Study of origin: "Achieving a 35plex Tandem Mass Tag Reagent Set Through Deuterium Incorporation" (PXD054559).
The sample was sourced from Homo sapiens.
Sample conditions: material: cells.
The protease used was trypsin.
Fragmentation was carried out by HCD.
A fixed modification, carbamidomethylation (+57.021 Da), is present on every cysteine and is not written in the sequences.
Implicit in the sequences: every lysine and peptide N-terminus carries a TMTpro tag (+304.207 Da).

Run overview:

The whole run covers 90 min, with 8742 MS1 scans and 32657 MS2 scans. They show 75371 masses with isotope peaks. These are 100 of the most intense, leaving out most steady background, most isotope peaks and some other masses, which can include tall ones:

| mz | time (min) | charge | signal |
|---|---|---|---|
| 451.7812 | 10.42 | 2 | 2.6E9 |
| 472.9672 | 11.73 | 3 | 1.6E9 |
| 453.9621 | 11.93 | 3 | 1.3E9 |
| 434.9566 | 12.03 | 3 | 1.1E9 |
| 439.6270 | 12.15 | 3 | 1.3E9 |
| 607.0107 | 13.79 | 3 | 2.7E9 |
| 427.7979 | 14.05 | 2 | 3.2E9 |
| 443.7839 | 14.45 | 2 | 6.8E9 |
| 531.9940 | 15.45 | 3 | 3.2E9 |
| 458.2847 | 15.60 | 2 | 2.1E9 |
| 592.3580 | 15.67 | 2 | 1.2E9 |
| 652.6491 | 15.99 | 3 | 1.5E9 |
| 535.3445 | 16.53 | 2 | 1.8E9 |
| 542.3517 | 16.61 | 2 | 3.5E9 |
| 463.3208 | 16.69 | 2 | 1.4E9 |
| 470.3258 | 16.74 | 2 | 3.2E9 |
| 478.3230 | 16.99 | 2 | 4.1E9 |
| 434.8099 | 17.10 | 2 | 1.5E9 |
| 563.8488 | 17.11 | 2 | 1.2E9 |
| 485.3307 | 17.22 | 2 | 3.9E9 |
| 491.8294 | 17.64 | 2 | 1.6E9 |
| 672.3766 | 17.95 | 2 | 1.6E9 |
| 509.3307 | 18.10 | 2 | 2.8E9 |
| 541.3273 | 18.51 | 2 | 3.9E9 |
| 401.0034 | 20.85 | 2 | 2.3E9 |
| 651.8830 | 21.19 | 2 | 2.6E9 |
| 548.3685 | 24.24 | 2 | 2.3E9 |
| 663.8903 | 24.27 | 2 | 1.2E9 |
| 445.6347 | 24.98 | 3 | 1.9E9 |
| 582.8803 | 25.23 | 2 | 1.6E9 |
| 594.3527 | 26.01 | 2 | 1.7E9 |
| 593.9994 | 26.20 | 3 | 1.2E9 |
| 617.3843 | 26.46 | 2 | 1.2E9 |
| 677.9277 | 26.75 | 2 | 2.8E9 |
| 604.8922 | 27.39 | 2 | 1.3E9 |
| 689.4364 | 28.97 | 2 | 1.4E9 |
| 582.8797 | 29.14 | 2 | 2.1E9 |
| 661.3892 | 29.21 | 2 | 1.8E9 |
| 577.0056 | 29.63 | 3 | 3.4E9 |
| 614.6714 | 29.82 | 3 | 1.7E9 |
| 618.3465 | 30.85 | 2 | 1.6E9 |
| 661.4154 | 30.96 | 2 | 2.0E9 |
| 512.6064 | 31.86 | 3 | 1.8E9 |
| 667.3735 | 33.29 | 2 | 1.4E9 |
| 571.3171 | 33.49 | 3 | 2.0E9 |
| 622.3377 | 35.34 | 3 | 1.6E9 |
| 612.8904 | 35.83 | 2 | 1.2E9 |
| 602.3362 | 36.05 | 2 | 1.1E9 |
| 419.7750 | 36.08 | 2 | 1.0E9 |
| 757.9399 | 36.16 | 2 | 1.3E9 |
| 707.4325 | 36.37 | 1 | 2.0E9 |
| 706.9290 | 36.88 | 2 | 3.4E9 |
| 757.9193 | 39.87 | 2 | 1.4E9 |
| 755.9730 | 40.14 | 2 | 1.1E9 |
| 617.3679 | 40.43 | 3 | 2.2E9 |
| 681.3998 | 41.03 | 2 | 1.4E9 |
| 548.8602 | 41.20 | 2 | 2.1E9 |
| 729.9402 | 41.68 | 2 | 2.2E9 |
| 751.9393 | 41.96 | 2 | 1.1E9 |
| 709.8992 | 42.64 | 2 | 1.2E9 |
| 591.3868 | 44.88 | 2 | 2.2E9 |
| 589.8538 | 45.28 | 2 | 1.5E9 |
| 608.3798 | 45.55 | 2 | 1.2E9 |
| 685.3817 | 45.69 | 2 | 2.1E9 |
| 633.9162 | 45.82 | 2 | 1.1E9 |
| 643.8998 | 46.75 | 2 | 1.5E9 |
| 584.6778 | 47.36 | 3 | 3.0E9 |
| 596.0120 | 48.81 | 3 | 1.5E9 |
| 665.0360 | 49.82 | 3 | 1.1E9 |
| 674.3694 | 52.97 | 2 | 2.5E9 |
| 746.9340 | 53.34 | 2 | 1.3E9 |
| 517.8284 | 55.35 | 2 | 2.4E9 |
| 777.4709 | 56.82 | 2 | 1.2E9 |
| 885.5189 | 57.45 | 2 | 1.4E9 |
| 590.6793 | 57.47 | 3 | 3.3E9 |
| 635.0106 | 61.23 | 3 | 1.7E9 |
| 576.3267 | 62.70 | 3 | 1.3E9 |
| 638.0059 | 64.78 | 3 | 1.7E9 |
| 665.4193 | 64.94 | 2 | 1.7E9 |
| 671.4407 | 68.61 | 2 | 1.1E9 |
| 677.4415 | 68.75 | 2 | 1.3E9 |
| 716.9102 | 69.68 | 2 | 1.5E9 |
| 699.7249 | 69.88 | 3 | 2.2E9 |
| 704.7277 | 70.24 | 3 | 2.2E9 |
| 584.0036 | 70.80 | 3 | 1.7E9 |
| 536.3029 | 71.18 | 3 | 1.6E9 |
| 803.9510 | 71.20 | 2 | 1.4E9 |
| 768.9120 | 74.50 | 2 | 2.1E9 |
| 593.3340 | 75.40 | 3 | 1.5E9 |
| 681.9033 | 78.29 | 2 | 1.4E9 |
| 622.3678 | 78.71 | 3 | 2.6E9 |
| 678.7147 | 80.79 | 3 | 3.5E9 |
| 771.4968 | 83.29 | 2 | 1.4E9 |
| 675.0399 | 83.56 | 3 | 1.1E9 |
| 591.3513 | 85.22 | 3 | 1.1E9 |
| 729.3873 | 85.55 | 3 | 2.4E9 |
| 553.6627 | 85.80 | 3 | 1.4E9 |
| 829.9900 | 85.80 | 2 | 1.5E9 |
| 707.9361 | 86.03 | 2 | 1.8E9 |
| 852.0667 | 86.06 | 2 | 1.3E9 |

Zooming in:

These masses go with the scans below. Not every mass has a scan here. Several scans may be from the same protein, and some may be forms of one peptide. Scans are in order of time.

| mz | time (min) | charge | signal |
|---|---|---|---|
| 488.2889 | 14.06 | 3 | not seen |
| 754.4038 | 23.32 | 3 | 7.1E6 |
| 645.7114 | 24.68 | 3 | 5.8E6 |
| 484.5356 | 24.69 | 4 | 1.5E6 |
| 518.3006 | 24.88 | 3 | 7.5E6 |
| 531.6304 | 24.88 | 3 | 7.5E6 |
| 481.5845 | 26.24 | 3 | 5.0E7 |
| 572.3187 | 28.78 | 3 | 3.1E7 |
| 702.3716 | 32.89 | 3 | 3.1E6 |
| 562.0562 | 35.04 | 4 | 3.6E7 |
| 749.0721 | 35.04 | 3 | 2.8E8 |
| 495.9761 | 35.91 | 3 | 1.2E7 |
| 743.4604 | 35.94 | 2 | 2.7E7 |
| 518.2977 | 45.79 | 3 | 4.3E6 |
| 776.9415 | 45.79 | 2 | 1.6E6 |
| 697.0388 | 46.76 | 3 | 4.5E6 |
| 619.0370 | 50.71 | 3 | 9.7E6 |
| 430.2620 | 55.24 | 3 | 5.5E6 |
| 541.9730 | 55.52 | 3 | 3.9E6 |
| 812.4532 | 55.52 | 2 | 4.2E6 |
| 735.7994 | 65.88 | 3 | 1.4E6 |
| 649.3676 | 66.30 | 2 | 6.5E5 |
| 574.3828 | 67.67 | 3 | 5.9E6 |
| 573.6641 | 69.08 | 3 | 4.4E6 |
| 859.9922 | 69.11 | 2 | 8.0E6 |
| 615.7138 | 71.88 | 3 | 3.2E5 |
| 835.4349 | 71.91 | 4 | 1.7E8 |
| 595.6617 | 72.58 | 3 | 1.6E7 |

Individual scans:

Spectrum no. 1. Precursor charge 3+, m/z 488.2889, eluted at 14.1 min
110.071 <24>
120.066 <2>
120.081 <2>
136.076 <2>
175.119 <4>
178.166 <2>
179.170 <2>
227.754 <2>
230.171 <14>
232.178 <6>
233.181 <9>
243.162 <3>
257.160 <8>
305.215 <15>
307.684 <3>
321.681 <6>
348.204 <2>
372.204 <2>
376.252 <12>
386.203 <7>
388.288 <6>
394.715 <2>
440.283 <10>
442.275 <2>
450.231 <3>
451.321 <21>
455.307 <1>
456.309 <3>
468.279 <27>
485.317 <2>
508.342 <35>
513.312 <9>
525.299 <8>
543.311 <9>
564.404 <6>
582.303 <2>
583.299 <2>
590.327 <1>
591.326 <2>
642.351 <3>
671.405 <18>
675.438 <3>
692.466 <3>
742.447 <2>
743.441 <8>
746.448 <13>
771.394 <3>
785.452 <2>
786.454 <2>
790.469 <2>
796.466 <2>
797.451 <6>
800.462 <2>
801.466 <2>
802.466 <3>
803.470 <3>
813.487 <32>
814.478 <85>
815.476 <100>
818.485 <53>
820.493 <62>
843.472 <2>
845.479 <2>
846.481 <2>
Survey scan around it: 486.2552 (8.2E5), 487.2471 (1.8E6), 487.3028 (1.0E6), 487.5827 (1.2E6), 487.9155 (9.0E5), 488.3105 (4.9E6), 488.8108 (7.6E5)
Rank 1: AHEEQLK (prob. 0.99)
Protein: Plectin (PLEC, Q15149)
Annotated peaks: Imm-H = 110.071, b2(2+) = 257.160, whole tag = 305.215, b3(2+) = 321.681, b1 = 376.252, b4(2+) = 386.203, b5(2+) = 450.231, y1 = 451.321, a2 = 485.317, b2 = 513.312, y2 = 564.404, b3 = 642.351, y3-NH3 = 675.438, y3 = 692.466, b4 = 771.394

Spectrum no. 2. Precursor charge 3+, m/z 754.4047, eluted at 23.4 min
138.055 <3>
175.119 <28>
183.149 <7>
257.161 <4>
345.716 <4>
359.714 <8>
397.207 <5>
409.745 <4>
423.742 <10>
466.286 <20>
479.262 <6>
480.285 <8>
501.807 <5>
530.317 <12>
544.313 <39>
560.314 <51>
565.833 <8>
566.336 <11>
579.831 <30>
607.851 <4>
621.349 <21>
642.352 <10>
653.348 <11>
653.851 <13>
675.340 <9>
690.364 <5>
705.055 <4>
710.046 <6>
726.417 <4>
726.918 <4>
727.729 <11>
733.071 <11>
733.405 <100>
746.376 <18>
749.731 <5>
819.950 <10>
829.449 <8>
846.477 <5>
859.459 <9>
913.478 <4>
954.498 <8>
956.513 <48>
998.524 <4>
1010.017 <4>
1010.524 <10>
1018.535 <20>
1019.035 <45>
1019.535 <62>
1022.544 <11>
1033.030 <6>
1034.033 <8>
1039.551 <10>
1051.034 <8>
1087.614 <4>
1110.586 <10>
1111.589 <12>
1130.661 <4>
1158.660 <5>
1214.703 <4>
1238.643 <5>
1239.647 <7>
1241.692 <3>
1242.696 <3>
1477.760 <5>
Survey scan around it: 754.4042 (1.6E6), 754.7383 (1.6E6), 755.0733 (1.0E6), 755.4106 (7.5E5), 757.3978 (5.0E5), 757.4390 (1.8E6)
Rank 1: RQEQIQAM[Oxidation]PLADSQAVR (prob. 0.99)
Protein: Plectin (PLEC, Q15149)
Annotated peaks: y1 = 175.119, y2-NH3 = 257.161, b3(2+) = 359.714, int. PLAD = 397.207, b4(2+) = 423.742, b5(2+) = 480.285, b6(2+) = 544.313, y5 = 560.314, b7(2+) = 579.831, b8(2+) = 653.348, b8(2+) iso1 = 653.851, y6 = 675.340, precursor-CH4SO(3+) = 733.071, y7 = 746.376, b4-NH3 = 829.449, b4 = 846.477, y8 = 859.459, y9 = 956.513, y10-CH4SO = 1039.551, b6 = 1087.614, y11-CH4SO = 1110.586, y11-CH4SO iso1 = 1111.589, a7 = 1130.661, b7 = 1158.660, y12-CH4SO = 1238.643, y12-CH4SO iso1 = 1239.647, b8-CH4SO = 1241.692, b8-CH4SO iso1 = 1242.696

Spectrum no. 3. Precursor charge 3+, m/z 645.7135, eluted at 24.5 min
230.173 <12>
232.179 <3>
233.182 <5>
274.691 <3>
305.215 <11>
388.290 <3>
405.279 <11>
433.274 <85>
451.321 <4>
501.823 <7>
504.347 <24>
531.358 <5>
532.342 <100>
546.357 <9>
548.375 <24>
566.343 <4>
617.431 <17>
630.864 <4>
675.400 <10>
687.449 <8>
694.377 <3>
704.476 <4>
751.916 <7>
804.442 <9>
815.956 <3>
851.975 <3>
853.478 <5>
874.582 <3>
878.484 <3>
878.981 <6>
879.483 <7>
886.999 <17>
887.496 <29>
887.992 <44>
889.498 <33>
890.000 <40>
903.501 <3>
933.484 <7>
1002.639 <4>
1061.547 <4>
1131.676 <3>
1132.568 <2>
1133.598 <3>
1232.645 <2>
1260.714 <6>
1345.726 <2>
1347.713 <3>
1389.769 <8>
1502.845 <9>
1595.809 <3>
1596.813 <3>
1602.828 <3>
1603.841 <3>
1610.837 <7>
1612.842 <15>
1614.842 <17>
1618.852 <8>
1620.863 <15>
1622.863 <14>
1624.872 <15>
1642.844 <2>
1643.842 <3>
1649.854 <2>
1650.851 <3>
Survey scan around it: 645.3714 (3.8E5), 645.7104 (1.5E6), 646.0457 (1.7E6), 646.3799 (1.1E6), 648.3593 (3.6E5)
Rank 1: QLEEEQAVRPK (prob. 0.99)
Protein: G2/mitotic-specific cyclin-B1 (CCNB1, P14635)
Annotated peaks: y2(2+) = 274.691, whole tag = 305.215, a1 = 405.279, b1 = 433.274, y1 = 451.321, y6(2+) = 501.823, b2 = 546.357, y2 = 548.375, y7(2+) = 566.343, y8(2+) = 630.864, b3 = 675.400, y3-NH3 = 687.449, b9(2+) = 694.377, y3 = 704.476, b4 = 804.442, y5 = 874.582, b5 = 933.484, y6 = 1002.639, b6 = 1061.547, y7 = 1131.676, b7 = 1132.568, y8 = 1260.714, y9 = 1389.769, y10 = 1502.845

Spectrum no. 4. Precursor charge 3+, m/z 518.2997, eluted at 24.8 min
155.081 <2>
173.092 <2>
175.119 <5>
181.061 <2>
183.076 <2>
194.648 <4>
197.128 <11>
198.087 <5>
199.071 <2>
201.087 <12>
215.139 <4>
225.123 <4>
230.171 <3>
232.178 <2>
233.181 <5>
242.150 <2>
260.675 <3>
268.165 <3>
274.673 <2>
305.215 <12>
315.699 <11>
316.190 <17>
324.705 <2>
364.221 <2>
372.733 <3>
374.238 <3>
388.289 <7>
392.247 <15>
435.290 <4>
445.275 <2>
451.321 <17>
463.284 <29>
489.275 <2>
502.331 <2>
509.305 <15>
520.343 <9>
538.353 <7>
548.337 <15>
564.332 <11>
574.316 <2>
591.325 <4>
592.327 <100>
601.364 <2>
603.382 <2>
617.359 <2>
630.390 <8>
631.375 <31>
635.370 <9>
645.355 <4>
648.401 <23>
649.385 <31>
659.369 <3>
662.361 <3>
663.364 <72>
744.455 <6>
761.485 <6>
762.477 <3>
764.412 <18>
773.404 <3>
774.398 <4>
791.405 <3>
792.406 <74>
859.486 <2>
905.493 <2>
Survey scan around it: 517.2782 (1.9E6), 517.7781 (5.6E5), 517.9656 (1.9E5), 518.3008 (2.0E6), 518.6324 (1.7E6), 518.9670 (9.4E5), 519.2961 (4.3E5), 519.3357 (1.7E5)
Rank 1: SAEAELQS[Dehydrated]K (prob. 0.90)
Protein: Plectin (PLEC, Q15149)
Annotated peaks: int. AE-CO = 173.092, int. AE-H2O = 183.076, int. QS[Dehydrated] = 198.087, int. AE = 201.087, int. LQ = 242.150, y2(2+) = 260.675, whole tag = 305.215, y3-H2O(2+) = 315.699, y3-NH3(2+) = 316.190, y3(2+) = 324.705, y4-NH3(2+) = 372.733, b1 = 392.247, a2 = 435.290, b2-H2O = 445.275, y1 = 451.321, b2 = 463.284, y2-H2O = 502.331, y2 = 520.343, a3 = 564.332, b3-H2O = 574.316, b3 = 592.327, y3-H2O = 630.390, y3-NH3 = 631.375, a4 = 635.370, b4-H2O = 645.355, y3 = 648.401, b4 = 663.364, y4-NH3 = 744.455, y4 = 761.485, a5 = 764.412, b5-H2O = 774.398, b5 = 792.406, b6 = 905.493

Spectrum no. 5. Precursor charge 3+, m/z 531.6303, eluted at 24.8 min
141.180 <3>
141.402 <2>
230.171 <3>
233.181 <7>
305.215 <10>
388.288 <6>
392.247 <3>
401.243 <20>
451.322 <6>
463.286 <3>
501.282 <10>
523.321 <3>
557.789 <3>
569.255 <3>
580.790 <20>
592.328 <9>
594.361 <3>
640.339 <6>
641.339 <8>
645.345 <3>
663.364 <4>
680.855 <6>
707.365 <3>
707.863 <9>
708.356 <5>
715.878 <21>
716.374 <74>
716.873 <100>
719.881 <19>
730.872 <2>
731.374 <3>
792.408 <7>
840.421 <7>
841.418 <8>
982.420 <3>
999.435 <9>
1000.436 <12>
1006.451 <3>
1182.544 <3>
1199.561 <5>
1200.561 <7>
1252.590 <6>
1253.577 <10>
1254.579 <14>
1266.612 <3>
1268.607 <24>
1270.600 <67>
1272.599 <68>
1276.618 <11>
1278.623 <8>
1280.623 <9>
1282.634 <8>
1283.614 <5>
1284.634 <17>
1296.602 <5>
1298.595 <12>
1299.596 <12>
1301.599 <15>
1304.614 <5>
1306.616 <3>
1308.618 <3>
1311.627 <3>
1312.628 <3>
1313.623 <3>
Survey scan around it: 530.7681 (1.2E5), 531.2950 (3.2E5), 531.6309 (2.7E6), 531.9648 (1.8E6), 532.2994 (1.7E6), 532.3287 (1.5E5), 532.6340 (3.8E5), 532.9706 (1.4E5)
Rank 1: unassigned

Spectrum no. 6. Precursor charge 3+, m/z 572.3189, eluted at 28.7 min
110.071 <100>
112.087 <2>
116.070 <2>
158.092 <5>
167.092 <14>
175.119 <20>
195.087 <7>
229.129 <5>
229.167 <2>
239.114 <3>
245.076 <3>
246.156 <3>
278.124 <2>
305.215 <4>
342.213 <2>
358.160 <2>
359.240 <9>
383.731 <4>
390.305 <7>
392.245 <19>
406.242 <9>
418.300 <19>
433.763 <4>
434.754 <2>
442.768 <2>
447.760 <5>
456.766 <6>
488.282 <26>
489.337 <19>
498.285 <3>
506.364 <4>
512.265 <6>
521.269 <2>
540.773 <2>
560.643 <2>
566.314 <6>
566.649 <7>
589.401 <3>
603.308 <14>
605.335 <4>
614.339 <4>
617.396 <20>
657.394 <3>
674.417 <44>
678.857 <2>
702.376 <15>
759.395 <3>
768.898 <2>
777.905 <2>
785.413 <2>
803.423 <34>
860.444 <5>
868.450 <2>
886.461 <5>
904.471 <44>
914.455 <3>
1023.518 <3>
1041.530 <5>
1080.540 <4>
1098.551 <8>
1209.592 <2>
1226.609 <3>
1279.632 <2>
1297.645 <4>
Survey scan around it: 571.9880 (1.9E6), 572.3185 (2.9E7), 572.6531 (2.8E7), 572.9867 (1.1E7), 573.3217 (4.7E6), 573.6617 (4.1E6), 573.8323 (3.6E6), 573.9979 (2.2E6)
Rank 1: LAQGHTTVDELAR (prob. 0.99)
Protein: Plectin (PLEC, Q15149)
Annotated peaks: Imm-H = 110.071, Imm-R-NH3 = 112.087, y1-NH3 = 158.092, int. GH-CO = 167.092, y1 = 175.119, int. GH = 195.087, y2-NH3 = 229.129, int. HT = 239.114, int. DE = 245.076, y2 = 246.156, whole tag = 305.215, y3-NH3 = 342.213, int. DEL = 358.160, y3 = 359.240, a1 = 390.305, b5(2+) = 406.242, b1 = 418.300, b6-H2O(2+) = 447.760, b6(2+) = 456.766, y4 = 488.282, b2 = 489.337, b7-H2O(2+) = 498.285, y9-H2O(2+) = 512.265, y9(2+) = 521.269, y10-H2O(2+) = 540.773, precursor-H2O(3+) = 566.314, precursor-H2O(3+) iso1 = 566.649, a3 = 589.401, y5 = 603.308, b9-H2O(2+) = 605.335, b9(2+) = 614.339, b3 = 617.396, b4-NH3 = 657.394, b4 = 674.417, b10(2+) = 678.857, y6 = 702.376, y7-H2O = 785.413, y7 = 803.423, y8-H2O = 886.461, y8 = 904.471, y9-H2O = 1023.518, y9 = 1041.530, y10-H2O = 1080.540, y10 = 1098.551, y11-NH3 = 1209.592, y11 = 1226.609, y12-H2O = 1279.632, y12 = 1297.645

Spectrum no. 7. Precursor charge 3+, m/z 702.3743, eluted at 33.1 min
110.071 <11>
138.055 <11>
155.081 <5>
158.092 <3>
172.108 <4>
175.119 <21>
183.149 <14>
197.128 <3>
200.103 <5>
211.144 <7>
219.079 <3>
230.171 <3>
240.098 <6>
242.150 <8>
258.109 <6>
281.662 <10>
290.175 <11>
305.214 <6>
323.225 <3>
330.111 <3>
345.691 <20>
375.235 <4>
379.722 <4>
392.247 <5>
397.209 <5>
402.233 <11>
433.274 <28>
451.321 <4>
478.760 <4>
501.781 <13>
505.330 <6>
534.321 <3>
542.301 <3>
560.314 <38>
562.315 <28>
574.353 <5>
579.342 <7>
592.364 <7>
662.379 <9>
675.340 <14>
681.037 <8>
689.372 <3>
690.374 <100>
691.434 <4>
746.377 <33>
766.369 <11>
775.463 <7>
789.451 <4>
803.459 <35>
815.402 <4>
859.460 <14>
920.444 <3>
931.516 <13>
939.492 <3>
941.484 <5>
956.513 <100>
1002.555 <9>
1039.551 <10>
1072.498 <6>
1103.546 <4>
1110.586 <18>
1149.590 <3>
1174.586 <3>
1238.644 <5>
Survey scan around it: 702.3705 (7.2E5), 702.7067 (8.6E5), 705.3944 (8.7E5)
Relative to scan 2, this peptide measures about 156.09 Da lighter. Shared peaks include that scan's y1, y5, y6, y7, y8 and y9. Moved by the same mass: scan 2's b4 to 690.374 (b3 here), b6 to 931.516 (b5 here), b7 to 1002.555 (b6 here).
Rank 1: QEQIQAM[Oxidation]PLADSQAVR (prob. 0.99)
Protein: Plectin (PLEC, Q15149)
Annotated peaks: y1-NH3 = 158.092, int. QA-CO = 172.108, y1 = 175.119, int. PL-CO = 183.149, int. QA = 200.103, int. PL = 211.144, int. AM[Oxidation] = 219.079, int. EQ-H2O = 240.098, int. QI = 242.150, int. EQ = 258.109, whole tag = 305.214, int. PLAD = 397.209, b1 = 433.274, y9(2+) = 478.760, a2 = 534.321, y5-H2O = 542.301, y5 = 560.314, b2 = 562.315, a3 = 662.379, y6 = 675.340, precursor-CH4SO(3+) = 681.037, b3 = 690.374, y7 = 746.377, a4 = 775.463, b4 = 803.459, y8 = 859.460, b5 = 931.516, y9-NH3 = 939.492, y9 = 956.513, b6 = 1002.555, y10-CH4SO = 1039.551, y10 = 1103.546, y11-CH4SO = 1110.586, b7 = 1149.590, y11 = 1174.586, y12-CH4SO = 1238.644

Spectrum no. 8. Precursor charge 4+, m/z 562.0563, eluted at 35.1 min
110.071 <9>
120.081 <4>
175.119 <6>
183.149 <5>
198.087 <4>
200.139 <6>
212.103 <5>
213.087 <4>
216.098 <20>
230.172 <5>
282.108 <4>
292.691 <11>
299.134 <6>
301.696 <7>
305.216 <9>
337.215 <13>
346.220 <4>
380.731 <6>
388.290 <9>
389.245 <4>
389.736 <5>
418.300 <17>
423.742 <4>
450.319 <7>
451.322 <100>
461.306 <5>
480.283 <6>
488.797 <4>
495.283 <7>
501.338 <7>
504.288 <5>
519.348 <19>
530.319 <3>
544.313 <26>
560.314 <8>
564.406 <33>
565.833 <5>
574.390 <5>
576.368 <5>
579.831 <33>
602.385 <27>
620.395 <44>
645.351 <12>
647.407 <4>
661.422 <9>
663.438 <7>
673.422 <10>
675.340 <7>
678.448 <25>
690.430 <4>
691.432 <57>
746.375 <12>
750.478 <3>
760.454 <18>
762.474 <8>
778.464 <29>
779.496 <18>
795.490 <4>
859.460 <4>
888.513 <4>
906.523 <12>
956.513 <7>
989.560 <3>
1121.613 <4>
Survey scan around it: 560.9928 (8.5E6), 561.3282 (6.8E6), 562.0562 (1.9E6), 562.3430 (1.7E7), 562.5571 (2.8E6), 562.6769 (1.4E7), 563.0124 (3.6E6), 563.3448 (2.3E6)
Against scan 2, the neutral mass is about 16.00 Da lighter. Shared peaks include that scan's b6(2+), b7(2+), y1, y5, y6, y7, y8 and y9. Moved by the same mass, divided by the ion's charge: scan 2's b8(2+) to 645.351.
Rank 1: RQEQIQAMPLADSQAVR (prob. 0.99)
Protein: Plectin (PLEC, Q15149)
Annotated peaks: y1 = 175.119, whole tag = 305.216, b4(2+) = 423.742, b5(2+) = 480.283, b6(2+) = 544.313, y5 = 560.314, b7(2+) = 579.831, b8(2+) = 645.351, y6 = 675.340, y7 = 746.375, y8 = 859.460, y9 = 956.513

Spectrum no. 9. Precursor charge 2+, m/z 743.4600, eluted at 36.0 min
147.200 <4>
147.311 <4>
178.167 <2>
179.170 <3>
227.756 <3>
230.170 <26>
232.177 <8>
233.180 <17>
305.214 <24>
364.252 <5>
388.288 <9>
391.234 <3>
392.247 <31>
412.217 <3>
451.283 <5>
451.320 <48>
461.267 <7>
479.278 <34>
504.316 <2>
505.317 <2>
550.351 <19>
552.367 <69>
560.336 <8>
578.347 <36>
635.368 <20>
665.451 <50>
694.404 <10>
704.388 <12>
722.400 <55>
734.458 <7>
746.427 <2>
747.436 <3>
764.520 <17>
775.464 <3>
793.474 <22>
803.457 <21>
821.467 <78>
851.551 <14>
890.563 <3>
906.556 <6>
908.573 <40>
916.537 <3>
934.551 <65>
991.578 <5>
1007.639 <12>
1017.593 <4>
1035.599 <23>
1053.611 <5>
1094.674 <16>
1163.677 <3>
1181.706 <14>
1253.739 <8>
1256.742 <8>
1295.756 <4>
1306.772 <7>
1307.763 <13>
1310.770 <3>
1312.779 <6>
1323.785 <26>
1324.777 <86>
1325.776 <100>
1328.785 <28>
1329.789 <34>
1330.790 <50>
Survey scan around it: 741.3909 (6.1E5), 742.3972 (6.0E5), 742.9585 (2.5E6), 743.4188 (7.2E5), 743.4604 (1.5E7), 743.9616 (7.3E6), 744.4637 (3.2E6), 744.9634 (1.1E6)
Rank 1: SSVGSVITK (prob. 0.99)
Protein: Isoform 2 of Tumor protein D52 (TPD52, P55327-2) (or a close relative)
Annotated peaks: whole tag = 305.214, a1 = 364.252, b1 = 392.247, a2 = 451.283, y1 = 451.320, b2-H2O = 461.267, b2 = 479.278, a3 = 550.351, y2 = 552.367, b3-H2O = 560.336, b3 = 578.347, b4 = 635.368, y3 = 665.451, a5 = 694.404, b5-H2O = 704.388, b5 = 722.400, precursor-H2O(2+) = 734.458, y4 = 764.520, a6 = 793.474, b6-H2O = 803.457, b6 = 821.467, y5 = 851.551, y6-H2O = 890.563, a7 = 906.556, y6 = 908.573, b7-H2O = 916.537, b7 = 934.551, y7 = 1007.639, b8-H2O = 1017.593, b8 = 1035.599, y8 = 1094.674

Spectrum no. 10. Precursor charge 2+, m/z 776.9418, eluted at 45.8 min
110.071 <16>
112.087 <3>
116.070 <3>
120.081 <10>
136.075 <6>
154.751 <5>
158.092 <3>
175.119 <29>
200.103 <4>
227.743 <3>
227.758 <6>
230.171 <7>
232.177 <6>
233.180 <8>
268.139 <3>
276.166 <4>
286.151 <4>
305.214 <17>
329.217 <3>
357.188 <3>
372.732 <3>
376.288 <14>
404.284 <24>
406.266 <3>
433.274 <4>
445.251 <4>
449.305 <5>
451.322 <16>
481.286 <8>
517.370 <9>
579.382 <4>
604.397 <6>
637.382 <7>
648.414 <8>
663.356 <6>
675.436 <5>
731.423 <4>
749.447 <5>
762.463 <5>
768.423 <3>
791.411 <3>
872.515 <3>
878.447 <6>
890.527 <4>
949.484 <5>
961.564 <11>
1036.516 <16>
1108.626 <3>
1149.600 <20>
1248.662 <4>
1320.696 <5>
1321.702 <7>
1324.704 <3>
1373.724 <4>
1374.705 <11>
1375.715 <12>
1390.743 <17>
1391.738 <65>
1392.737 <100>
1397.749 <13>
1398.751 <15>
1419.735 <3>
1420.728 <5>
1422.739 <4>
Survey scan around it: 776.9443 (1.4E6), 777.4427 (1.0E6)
Rank 1: VLSASQAFAAQR (prob. 0.99)
Protein: 1-acyl-sn-glycerol-3-phosphate acyltransferase epsilon (AGPAT5, Q9NUQ2)
Annotated peaks: Imm-R-NH3 = 112.087, Imm-F = 120.081, y1-NH3 = 158.092, y1 = 175.119, y2-NH3 = 286.151, whole tag = 305.214, y3-NH3 = 357.188, a1 = 376.288, b1 = 404.284, y4 = 445.251, b2 = 517.370, b3 = 604.397, y6 = 663.356, b4 = 675.436, b5 = 762.463, precursor-NH3(2+) = 768.423, y7 = 791.411, b6-H2O = 872.515, y8 = 878.447, b6 = 890.527, y9 = 949.484, b7 = 961.564, y10 = 1036.516, b8 = 1108.626, y11 = 1149.600

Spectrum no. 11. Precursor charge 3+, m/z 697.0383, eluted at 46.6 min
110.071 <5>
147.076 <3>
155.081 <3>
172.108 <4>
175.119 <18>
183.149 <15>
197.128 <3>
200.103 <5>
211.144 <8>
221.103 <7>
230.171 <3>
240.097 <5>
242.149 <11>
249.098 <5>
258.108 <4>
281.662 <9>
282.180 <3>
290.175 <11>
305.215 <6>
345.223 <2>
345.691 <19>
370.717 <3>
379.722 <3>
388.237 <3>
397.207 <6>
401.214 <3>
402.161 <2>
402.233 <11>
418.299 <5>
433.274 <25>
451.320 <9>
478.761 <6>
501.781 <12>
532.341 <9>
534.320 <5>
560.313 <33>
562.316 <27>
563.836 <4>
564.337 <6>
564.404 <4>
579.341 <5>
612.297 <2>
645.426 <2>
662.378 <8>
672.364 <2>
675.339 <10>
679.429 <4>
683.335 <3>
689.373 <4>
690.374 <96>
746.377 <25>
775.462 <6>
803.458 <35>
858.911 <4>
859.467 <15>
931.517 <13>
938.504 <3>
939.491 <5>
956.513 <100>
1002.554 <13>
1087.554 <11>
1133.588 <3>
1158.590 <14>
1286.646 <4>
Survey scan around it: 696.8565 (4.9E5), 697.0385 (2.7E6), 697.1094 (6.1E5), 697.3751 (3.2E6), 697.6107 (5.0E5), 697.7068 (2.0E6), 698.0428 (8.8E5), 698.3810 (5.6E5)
Against scan 7, the neutral mass is about 16.01 Da lighter. Recurring here: scan 7's b6, y1, y5, y6, y7, y8, y9 and y9(2+). Moved by the same mass: that scan's b7 to 1133.588, y10 to 1087.554, y11 to 1158.590.
Rank 1: QEQIQAMPLADSQAVR (prob. 0.99)
Protein: Plectin (PLEC, Q15149)
Annotated peaks: int. QA-CO = 172.108, y1 = 175.119, int. PL-CO = 183.149, int. QA = 200.103, int. PL = 211.144, int. EQ-H2O = 240.097, int. QI = 242.149, int. EQ = 258.108, int. PLA = 282.180, whole tag = 305.215, y3 = 345.223, int. PLAD = 397.207, int. ADSQ = 402.161, b1 = 433.274, y9(2+) = 478.761, a2 = 534.320, y5 = 560.313, b2 = 562.316, int. PLADSQ = 612.297, a3 = 662.378, b3-H2O = 672.364, y6 = 675.339, b3 = 690.374, y7 = 746.377, a4 = 775.462, b4 = 803.458, y8 = 859.467, b5 = 931.517, y9-H2O = 938.504, y9-NH3 = 939.491, y9 = 956.513, b6 = 1002.554, y10 = 1087.554, b7 = 1133.588, y11 = 1158.590, y12 = 1286.646

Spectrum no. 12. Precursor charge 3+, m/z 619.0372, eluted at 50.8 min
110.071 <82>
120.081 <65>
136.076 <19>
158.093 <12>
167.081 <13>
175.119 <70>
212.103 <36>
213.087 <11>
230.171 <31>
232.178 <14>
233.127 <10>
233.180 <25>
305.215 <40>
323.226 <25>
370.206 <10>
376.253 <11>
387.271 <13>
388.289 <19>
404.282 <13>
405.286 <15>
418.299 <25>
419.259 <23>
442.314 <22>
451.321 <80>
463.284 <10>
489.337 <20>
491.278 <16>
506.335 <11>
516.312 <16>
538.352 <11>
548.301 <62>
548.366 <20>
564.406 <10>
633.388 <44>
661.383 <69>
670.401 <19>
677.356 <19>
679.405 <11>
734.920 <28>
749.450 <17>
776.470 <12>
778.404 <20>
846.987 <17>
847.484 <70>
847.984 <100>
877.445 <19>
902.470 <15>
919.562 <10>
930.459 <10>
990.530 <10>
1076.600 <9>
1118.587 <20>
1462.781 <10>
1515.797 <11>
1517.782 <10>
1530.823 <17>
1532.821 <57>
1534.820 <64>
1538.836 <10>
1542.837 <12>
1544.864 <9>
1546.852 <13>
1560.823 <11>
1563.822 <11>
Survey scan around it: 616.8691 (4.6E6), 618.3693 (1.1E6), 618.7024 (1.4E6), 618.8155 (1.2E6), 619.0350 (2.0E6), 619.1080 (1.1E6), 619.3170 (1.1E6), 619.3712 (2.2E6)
Rank 1: KQITMEELVR (prob. 0.99)
Protein: Plectin (PLEC, Q15149)
Annotated peaks: y1-NH3 = 158.093, y1 = 175.119, whole tag = 305.215, y3 = 387.271, y4 = 516.312, b6(2+) = 670.401, b7(2+) = 734.920, y7 = 877.445, y8 = 990.530, y9 = 1118.587

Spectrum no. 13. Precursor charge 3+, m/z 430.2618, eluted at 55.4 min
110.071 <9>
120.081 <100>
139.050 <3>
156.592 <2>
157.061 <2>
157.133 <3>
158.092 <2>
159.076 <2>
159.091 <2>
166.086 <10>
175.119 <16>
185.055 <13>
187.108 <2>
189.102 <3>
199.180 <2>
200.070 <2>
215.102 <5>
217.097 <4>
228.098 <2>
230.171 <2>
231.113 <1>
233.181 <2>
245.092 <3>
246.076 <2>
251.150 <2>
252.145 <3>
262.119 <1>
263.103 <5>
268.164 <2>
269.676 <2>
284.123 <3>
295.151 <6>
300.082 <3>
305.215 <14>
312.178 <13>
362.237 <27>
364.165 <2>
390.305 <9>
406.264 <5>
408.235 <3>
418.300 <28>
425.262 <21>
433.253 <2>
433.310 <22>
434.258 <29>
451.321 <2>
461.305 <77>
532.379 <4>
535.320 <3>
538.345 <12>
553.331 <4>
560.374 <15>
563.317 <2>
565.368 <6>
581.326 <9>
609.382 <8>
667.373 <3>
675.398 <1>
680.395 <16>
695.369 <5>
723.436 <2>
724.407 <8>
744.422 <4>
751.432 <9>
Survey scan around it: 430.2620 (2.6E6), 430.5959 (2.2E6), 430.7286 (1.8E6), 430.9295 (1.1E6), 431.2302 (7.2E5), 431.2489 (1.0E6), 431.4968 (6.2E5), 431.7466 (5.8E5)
Rank 1: LFN[Deamidated]AIIHR (prob. 0.99)
Protein: Plectin (PLEC, Q15149)
Annotated peaks: Imm-H = 110.071, Imm-F = 120.081, y2(2+) = 156.592, y1-NH3 = 158.092, y1 = 175.119, int. IH = 251.150, int. FN[Deamidated] = 263.103, y4(2+) = 269.676, y2-NH3 = 295.151, whole tag = 305.215, y2 = 312.178, a1 = 390.305, y3-NH3 = 408.235, b1 = 418.300, y3 = 425.262, y4 = 538.345, b2 = 565.368, y5 = 609.382, b3 = 680.395, a4 = 723.436, y6 = 724.407, b4 = 751.432

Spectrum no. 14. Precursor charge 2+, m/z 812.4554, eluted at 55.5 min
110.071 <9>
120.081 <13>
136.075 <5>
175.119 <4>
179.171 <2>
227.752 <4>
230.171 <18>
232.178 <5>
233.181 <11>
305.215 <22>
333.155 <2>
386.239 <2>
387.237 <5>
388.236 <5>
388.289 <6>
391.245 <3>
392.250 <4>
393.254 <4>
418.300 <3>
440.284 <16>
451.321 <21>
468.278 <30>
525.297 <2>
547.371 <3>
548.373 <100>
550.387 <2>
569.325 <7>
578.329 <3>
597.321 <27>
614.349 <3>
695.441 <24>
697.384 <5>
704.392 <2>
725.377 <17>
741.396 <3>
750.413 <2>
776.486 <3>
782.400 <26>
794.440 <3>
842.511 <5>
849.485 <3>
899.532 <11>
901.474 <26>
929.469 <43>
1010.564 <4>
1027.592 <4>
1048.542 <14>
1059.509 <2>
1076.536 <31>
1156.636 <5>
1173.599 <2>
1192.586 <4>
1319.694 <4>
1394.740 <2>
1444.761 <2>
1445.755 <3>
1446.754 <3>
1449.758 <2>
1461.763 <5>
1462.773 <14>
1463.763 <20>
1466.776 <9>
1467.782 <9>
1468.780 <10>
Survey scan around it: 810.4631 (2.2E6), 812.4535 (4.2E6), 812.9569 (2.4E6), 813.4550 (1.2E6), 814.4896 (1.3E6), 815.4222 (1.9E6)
Rank 1: YEQGFFPK (prob. 0.99)
Protein: DENN domain-containing protein 5B (DENND5B, Q6ZUT9)
Annotated peaks: Imm-F = 120.081, Imm-Y = 136.075, whole tag = 305.215, int. QGF = 333.155, a1 = 440.284, y1 = 451.321, b1 = 468.278, y2 = 548.373, a2 = 569.325, b2 = 597.321, y3 = 695.441, a3 = 697.384, b3 = 725.377, b4 = 782.400, y4 = 842.511, y5 = 899.532, a5 = 901.474, b5 = 929.469, y6-NH3 = 1010.564, y6 = 1027.592, a6 = 1048.542, b6-NH3 = 1059.509, b6 = 1076.536, y7 = 1156.636, b7 = 1173.599

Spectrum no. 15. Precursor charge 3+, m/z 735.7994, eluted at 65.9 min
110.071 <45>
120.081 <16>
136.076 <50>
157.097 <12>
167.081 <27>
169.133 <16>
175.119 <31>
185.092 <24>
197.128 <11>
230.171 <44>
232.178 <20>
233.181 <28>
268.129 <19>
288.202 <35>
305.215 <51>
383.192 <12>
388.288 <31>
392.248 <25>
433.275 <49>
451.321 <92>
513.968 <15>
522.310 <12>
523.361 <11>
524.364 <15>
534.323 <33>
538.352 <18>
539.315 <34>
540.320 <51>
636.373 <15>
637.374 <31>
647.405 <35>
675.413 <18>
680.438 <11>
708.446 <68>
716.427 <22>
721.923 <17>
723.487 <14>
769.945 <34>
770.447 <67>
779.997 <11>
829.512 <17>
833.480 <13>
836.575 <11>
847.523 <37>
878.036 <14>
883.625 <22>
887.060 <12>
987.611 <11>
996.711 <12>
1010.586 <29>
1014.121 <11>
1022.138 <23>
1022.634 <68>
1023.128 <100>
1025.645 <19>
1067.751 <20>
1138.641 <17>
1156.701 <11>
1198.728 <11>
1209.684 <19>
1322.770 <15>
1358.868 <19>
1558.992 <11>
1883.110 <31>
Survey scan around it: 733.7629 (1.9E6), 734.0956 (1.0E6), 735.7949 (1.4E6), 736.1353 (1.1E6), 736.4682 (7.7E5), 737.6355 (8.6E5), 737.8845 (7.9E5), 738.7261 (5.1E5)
Rank 1: QTLSIYQALKK (prob. 0.99)
Protein: Plectin (PLEC, Q15149)
Annotated peaks: Imm-Y = 136.076, whole tag = 305.215, b1 = 433.275, y1 = 451.321, b2 = 534.323, b3 = 647.405, b4-H2O = 716.427, y8(2+) = 779.997, b5-H2O = 829.512, b5 = 847.523, b10(2+) = 878.036, y2 = 883.625, y10(2+) = 887.060, y3 = 996.711, b6 = 1010.586, y4 = 1067.751, b7 = 1138.641, b8 = 1209.684, b9 = 1322.770, y6 = 1358.868, y8 = 1558.992

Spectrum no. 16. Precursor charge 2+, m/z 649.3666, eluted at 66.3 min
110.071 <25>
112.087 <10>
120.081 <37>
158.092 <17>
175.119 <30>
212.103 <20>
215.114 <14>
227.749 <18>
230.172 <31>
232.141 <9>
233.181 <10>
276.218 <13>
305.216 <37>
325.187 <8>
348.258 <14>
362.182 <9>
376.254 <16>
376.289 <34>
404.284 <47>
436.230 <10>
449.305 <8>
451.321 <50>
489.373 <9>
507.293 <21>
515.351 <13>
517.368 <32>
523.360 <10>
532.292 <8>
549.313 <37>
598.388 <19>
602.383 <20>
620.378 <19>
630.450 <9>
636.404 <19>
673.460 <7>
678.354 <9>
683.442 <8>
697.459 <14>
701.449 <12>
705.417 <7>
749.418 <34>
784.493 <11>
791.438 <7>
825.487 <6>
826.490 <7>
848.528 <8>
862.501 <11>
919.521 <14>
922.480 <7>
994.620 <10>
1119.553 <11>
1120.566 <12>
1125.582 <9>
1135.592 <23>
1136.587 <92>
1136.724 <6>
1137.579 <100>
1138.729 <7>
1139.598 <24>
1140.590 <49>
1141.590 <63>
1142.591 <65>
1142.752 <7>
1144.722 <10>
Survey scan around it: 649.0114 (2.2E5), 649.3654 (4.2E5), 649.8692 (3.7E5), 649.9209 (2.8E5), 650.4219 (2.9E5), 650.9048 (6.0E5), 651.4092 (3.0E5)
Rank 1: AMIELGFGR (prob. 0.99)
Protein: Metallophosphoesterase 1 (MPPE1, Q53F39)
Annotated peaks: Imm-R-NH3 = 112.087, Imm-F = 120.081, y1-NH3 = 158.092, y1 = 175.119, y2-NH3 = 215.114, y2 = 232.141, whole tag = 305.216, a1 = 348.258, y3-NH3 = 362.182, b1 = 376.254, y4 = 436.230, b2 = 507.293, y5-NH3 = 532.292, y5 = 549.313, b3 = 620.378, y6 = 678.354, b4 = 749.418, y7 = 791.438, b5 = 862.501, b6 = 919.521, y8 = 922.480

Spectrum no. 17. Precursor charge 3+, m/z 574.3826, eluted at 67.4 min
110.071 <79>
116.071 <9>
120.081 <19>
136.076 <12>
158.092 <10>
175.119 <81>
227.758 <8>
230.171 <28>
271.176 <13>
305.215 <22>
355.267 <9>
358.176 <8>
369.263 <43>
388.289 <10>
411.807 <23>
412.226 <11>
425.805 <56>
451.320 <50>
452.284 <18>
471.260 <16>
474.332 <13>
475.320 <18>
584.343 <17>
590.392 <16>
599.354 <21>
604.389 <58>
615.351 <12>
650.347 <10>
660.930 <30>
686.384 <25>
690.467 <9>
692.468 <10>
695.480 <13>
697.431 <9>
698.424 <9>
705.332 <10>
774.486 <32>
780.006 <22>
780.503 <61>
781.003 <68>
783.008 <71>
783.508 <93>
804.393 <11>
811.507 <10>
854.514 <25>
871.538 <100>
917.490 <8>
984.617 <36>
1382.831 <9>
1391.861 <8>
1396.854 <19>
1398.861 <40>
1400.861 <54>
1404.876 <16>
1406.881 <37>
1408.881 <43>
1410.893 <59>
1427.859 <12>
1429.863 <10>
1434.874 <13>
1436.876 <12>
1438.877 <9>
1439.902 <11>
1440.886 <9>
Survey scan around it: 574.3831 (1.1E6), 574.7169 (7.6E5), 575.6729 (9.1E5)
Rank 1: KLPPYIILR (prob. 0.99)
Protein: Pogo transposable element with KRAB domain (POGK, Q9P215)
Annotated peaks: Imm-Y = 136.076, y1-NH3 = 158.092, y1 = 175.119, y2-NH3 = 271.176, whole tag = 305.215, int. PPY = 358.176, b1(2+) = 369.263, b2(2+) = 425.805, int. LPPY = 471.260, b3(2+) = 474.332, int. PPYII = 584.343, b5(2+) = 604.389, b6(2+) = 660.930, int. PPYIIL = 697.431, y6 = 774.486, y7-NH3 = 854.514, y7 = 871.538, y8 = 984.617

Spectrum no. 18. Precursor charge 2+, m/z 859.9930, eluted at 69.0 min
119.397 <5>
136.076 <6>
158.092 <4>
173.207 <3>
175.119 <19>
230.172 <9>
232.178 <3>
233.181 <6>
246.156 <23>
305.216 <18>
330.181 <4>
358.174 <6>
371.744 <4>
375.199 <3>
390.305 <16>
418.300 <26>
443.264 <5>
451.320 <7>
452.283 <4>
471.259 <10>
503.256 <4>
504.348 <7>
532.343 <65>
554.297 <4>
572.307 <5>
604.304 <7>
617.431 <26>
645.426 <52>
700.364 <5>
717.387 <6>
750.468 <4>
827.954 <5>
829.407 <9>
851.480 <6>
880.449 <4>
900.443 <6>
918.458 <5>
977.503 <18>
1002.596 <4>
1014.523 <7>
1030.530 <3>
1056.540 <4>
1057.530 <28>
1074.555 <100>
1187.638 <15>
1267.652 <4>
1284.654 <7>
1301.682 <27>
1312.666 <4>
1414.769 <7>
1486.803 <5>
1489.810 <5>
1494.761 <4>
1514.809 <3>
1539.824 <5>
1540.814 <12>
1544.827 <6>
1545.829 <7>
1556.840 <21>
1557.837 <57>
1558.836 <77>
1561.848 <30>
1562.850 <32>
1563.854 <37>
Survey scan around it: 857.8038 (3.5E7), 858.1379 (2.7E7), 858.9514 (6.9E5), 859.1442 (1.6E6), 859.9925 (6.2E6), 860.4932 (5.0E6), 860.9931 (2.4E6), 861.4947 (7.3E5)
Rank 1: LNLPPYLTQEAR (prob. 0.99)
Protein: Ribosomal protein S6 kinase beta-1 (RPS6KB1, P23443)
Annotated peaks: Imm-Y = 136.076, y1-NH3 = 158.092, y1 = 175.119, y2 = 246.156, whole tag = 305.216, y3-NH3 = 358.174, y3 = 375.199, a1 = 390.305, b1 = 418.300, int. LPPY = 471.259, y4 = 503.256, a2 = 504.348, b2 = 532.343, int. PPYLT = 572.307, y5 = 604.304, a3 = 617.431, b3 = 645.426, y6-NH3 = 700.364, y6 = 717.387, precursor-NH3(2+) = 851.480, y7 = 880.449, y8 = 977.503, b6 = 1002.596, y9-H2O = 1056.540, y9-NH3 = 1057.530, y9 = 1074.555, y10 = 1187.638, y11-NH3 = 1284.654, y11 = 1301.682

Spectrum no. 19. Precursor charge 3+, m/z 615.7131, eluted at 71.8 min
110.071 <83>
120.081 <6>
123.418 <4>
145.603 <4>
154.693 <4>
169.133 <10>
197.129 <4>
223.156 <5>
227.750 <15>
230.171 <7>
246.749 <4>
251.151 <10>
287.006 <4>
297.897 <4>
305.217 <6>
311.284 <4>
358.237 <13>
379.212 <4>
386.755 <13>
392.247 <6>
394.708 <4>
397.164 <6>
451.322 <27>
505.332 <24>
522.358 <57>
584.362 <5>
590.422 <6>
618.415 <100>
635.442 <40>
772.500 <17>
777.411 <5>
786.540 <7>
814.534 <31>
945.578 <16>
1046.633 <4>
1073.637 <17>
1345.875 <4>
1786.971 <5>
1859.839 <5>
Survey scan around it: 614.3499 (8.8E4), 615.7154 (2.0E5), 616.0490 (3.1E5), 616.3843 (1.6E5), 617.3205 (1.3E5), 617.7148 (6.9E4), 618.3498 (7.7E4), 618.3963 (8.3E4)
Rank 1: SLLPVMQHLAK (prob. 0.99)
Protein: G2/mitotic-specific cyclin-B1 (CCNB1, P14635)
Annotated peaks: Imm-H = 110.071, int. PV-CO = 169.133, int. PV = 197.129, int. HL-CO = 223.156, int. HL = 251.151, whole tag = 305.217, int. QHL = 379.212, y4(2+) = 386.755, b1 = 392.247, int. MQH = 397.164, y1 = 451.322, b2 = 505.332, y2 = 522.358, a3 = 590.422, b3 = 618.415, y3 = 635.442, y4 = 772.500, a5 = 786.540, b5 = 814.534, b6 = 945.578, b7 = 1073.637

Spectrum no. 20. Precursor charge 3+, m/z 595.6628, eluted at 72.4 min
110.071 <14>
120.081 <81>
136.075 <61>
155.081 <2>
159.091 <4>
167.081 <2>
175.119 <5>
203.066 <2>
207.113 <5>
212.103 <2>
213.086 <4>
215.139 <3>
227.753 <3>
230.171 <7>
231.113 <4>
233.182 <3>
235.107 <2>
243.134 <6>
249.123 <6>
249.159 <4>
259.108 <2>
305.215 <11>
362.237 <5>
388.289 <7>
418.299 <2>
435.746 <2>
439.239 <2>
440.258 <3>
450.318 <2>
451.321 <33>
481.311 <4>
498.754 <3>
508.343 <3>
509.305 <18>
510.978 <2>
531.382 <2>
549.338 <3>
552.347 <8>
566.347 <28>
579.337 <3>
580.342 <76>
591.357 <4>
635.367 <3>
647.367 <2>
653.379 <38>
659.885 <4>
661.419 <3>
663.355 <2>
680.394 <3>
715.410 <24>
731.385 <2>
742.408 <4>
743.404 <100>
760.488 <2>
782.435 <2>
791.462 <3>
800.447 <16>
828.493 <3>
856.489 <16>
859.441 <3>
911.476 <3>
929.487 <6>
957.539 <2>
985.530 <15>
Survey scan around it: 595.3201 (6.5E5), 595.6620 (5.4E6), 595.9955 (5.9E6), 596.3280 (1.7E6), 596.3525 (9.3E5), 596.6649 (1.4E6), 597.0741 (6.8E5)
Rank 1: GFAYIEFSDK (prob. 0.99)
Protein: Polyadenylate-binding protein 2 (PABPN1, Q86U42) (or a close relative)
Annotated peaks: Imm-F = 120.081, Imm-Y = 136.075, int. SD = 203.066, int. AY-CO = 207.113, int. IE-CO = 215.139, int. AY = 235.107, int. IE = 243.134, whole tag = 305.215, b1 = 362.237, y1 = 451.321, a2 = 481.311, b2 = 509.305, a3 = 552.347, y2 = 566.347, b3 = 580.342, y3-H2O = 635.367, y3 = 653.379, a4 = 715.410, b4 = 743.404, y4-H2O = 782.435, y4 = 800.447, a5 = 828.493, b5 = 856.489, y5-H2O = 911.476, y5 = 929.487, a6 = 957.539, b6 = 985.530

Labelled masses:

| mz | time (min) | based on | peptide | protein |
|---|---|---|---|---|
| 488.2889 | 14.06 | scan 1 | AHEEQLK | PLEC |
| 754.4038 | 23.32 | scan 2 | RQEQIQAM[Oxidation]PLADSQAVR | PLEC |
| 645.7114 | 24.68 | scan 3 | QLEEEQAVRPK | CCNB1 |
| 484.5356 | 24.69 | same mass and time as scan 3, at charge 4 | QLEEEQAVRPK | CCNB1 |
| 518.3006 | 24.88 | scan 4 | SAEAELQS[Dehydrated]K | PLEC |
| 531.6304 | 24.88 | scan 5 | unknown | - |
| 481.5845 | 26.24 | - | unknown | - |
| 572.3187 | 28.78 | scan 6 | LAQGHTTVDELAR | PLEC |
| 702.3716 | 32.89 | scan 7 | QEQIQAM[Oxidation]PLADSQAVR | PLEC |
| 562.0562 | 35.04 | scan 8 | RQEQIQAMPLADSQAVR | PLEC |
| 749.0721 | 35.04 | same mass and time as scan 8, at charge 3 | RQEQIQAMPLADSQAVR | PLEC |
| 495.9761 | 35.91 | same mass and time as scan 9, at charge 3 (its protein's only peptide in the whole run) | SSVGSVITK | TPD52 (or a close relative) (rests on one peptide) |
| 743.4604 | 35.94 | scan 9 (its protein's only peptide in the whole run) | SSVGSVITK | TPD52 (or a close relative) (rests on one peptide) |
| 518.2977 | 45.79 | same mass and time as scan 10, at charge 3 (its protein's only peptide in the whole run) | VLSASQAFAAQR | AGPAT5 (rests on one peptide) |
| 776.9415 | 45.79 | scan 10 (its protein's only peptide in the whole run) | VLSASQAFAAQR | AGPAT5 (rests on one peptide) |
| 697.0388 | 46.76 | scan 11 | QEQIQAMPLADSQAVR | PLEC |
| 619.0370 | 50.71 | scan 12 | KQITMEELVR | PLEC |
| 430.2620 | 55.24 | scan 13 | LFN[Deamidated]AIIHR | PLEC |
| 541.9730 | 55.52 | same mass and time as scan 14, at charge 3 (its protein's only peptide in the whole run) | YEQGFFPK | DENND5B (rests on one peptide) |
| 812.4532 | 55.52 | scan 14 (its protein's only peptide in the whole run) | YEQGFFPK | DENND5B (rests on one peptide) |
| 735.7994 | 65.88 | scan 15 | QTLSIYQALKK | PLEC |
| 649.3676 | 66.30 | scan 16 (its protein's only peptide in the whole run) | AMIELGFGR | MPPE1 (rests on one peptide) |
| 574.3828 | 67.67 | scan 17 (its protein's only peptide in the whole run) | KLPPYIILR | POGK (rests on one peptide) |
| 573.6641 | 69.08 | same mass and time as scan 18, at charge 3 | LNLPPYLTQEAR | RPS6KB1 |
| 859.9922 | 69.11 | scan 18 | LNLPPYLTQEAR | RPS6KB1 |
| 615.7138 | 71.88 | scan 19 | SLLPVMQHLAK | CCNB1 |
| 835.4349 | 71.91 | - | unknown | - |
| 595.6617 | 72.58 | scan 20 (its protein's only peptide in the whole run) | GFAYIEFSDK | PABPN1 (or a close relative) (rests on one peptide) |

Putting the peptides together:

- Scans 1, 2, 4, 6, 7, 8, 11, 12, 13 and 15: 8 peptides of Plectin (PLEC, Q15149). These scans cover residues 329-336, 1244-1250, 1366-1382, 1710-1718, 2809-2821, 3839-3849 and 4027-4036 of its 4684 residues.
- Scans 3 and 19: 2 peptides of G2/mitotic-specific cyclin-B1 (CCNB1, P14635). These scans cover residues 180-190 and 375-385 of its 433 residues.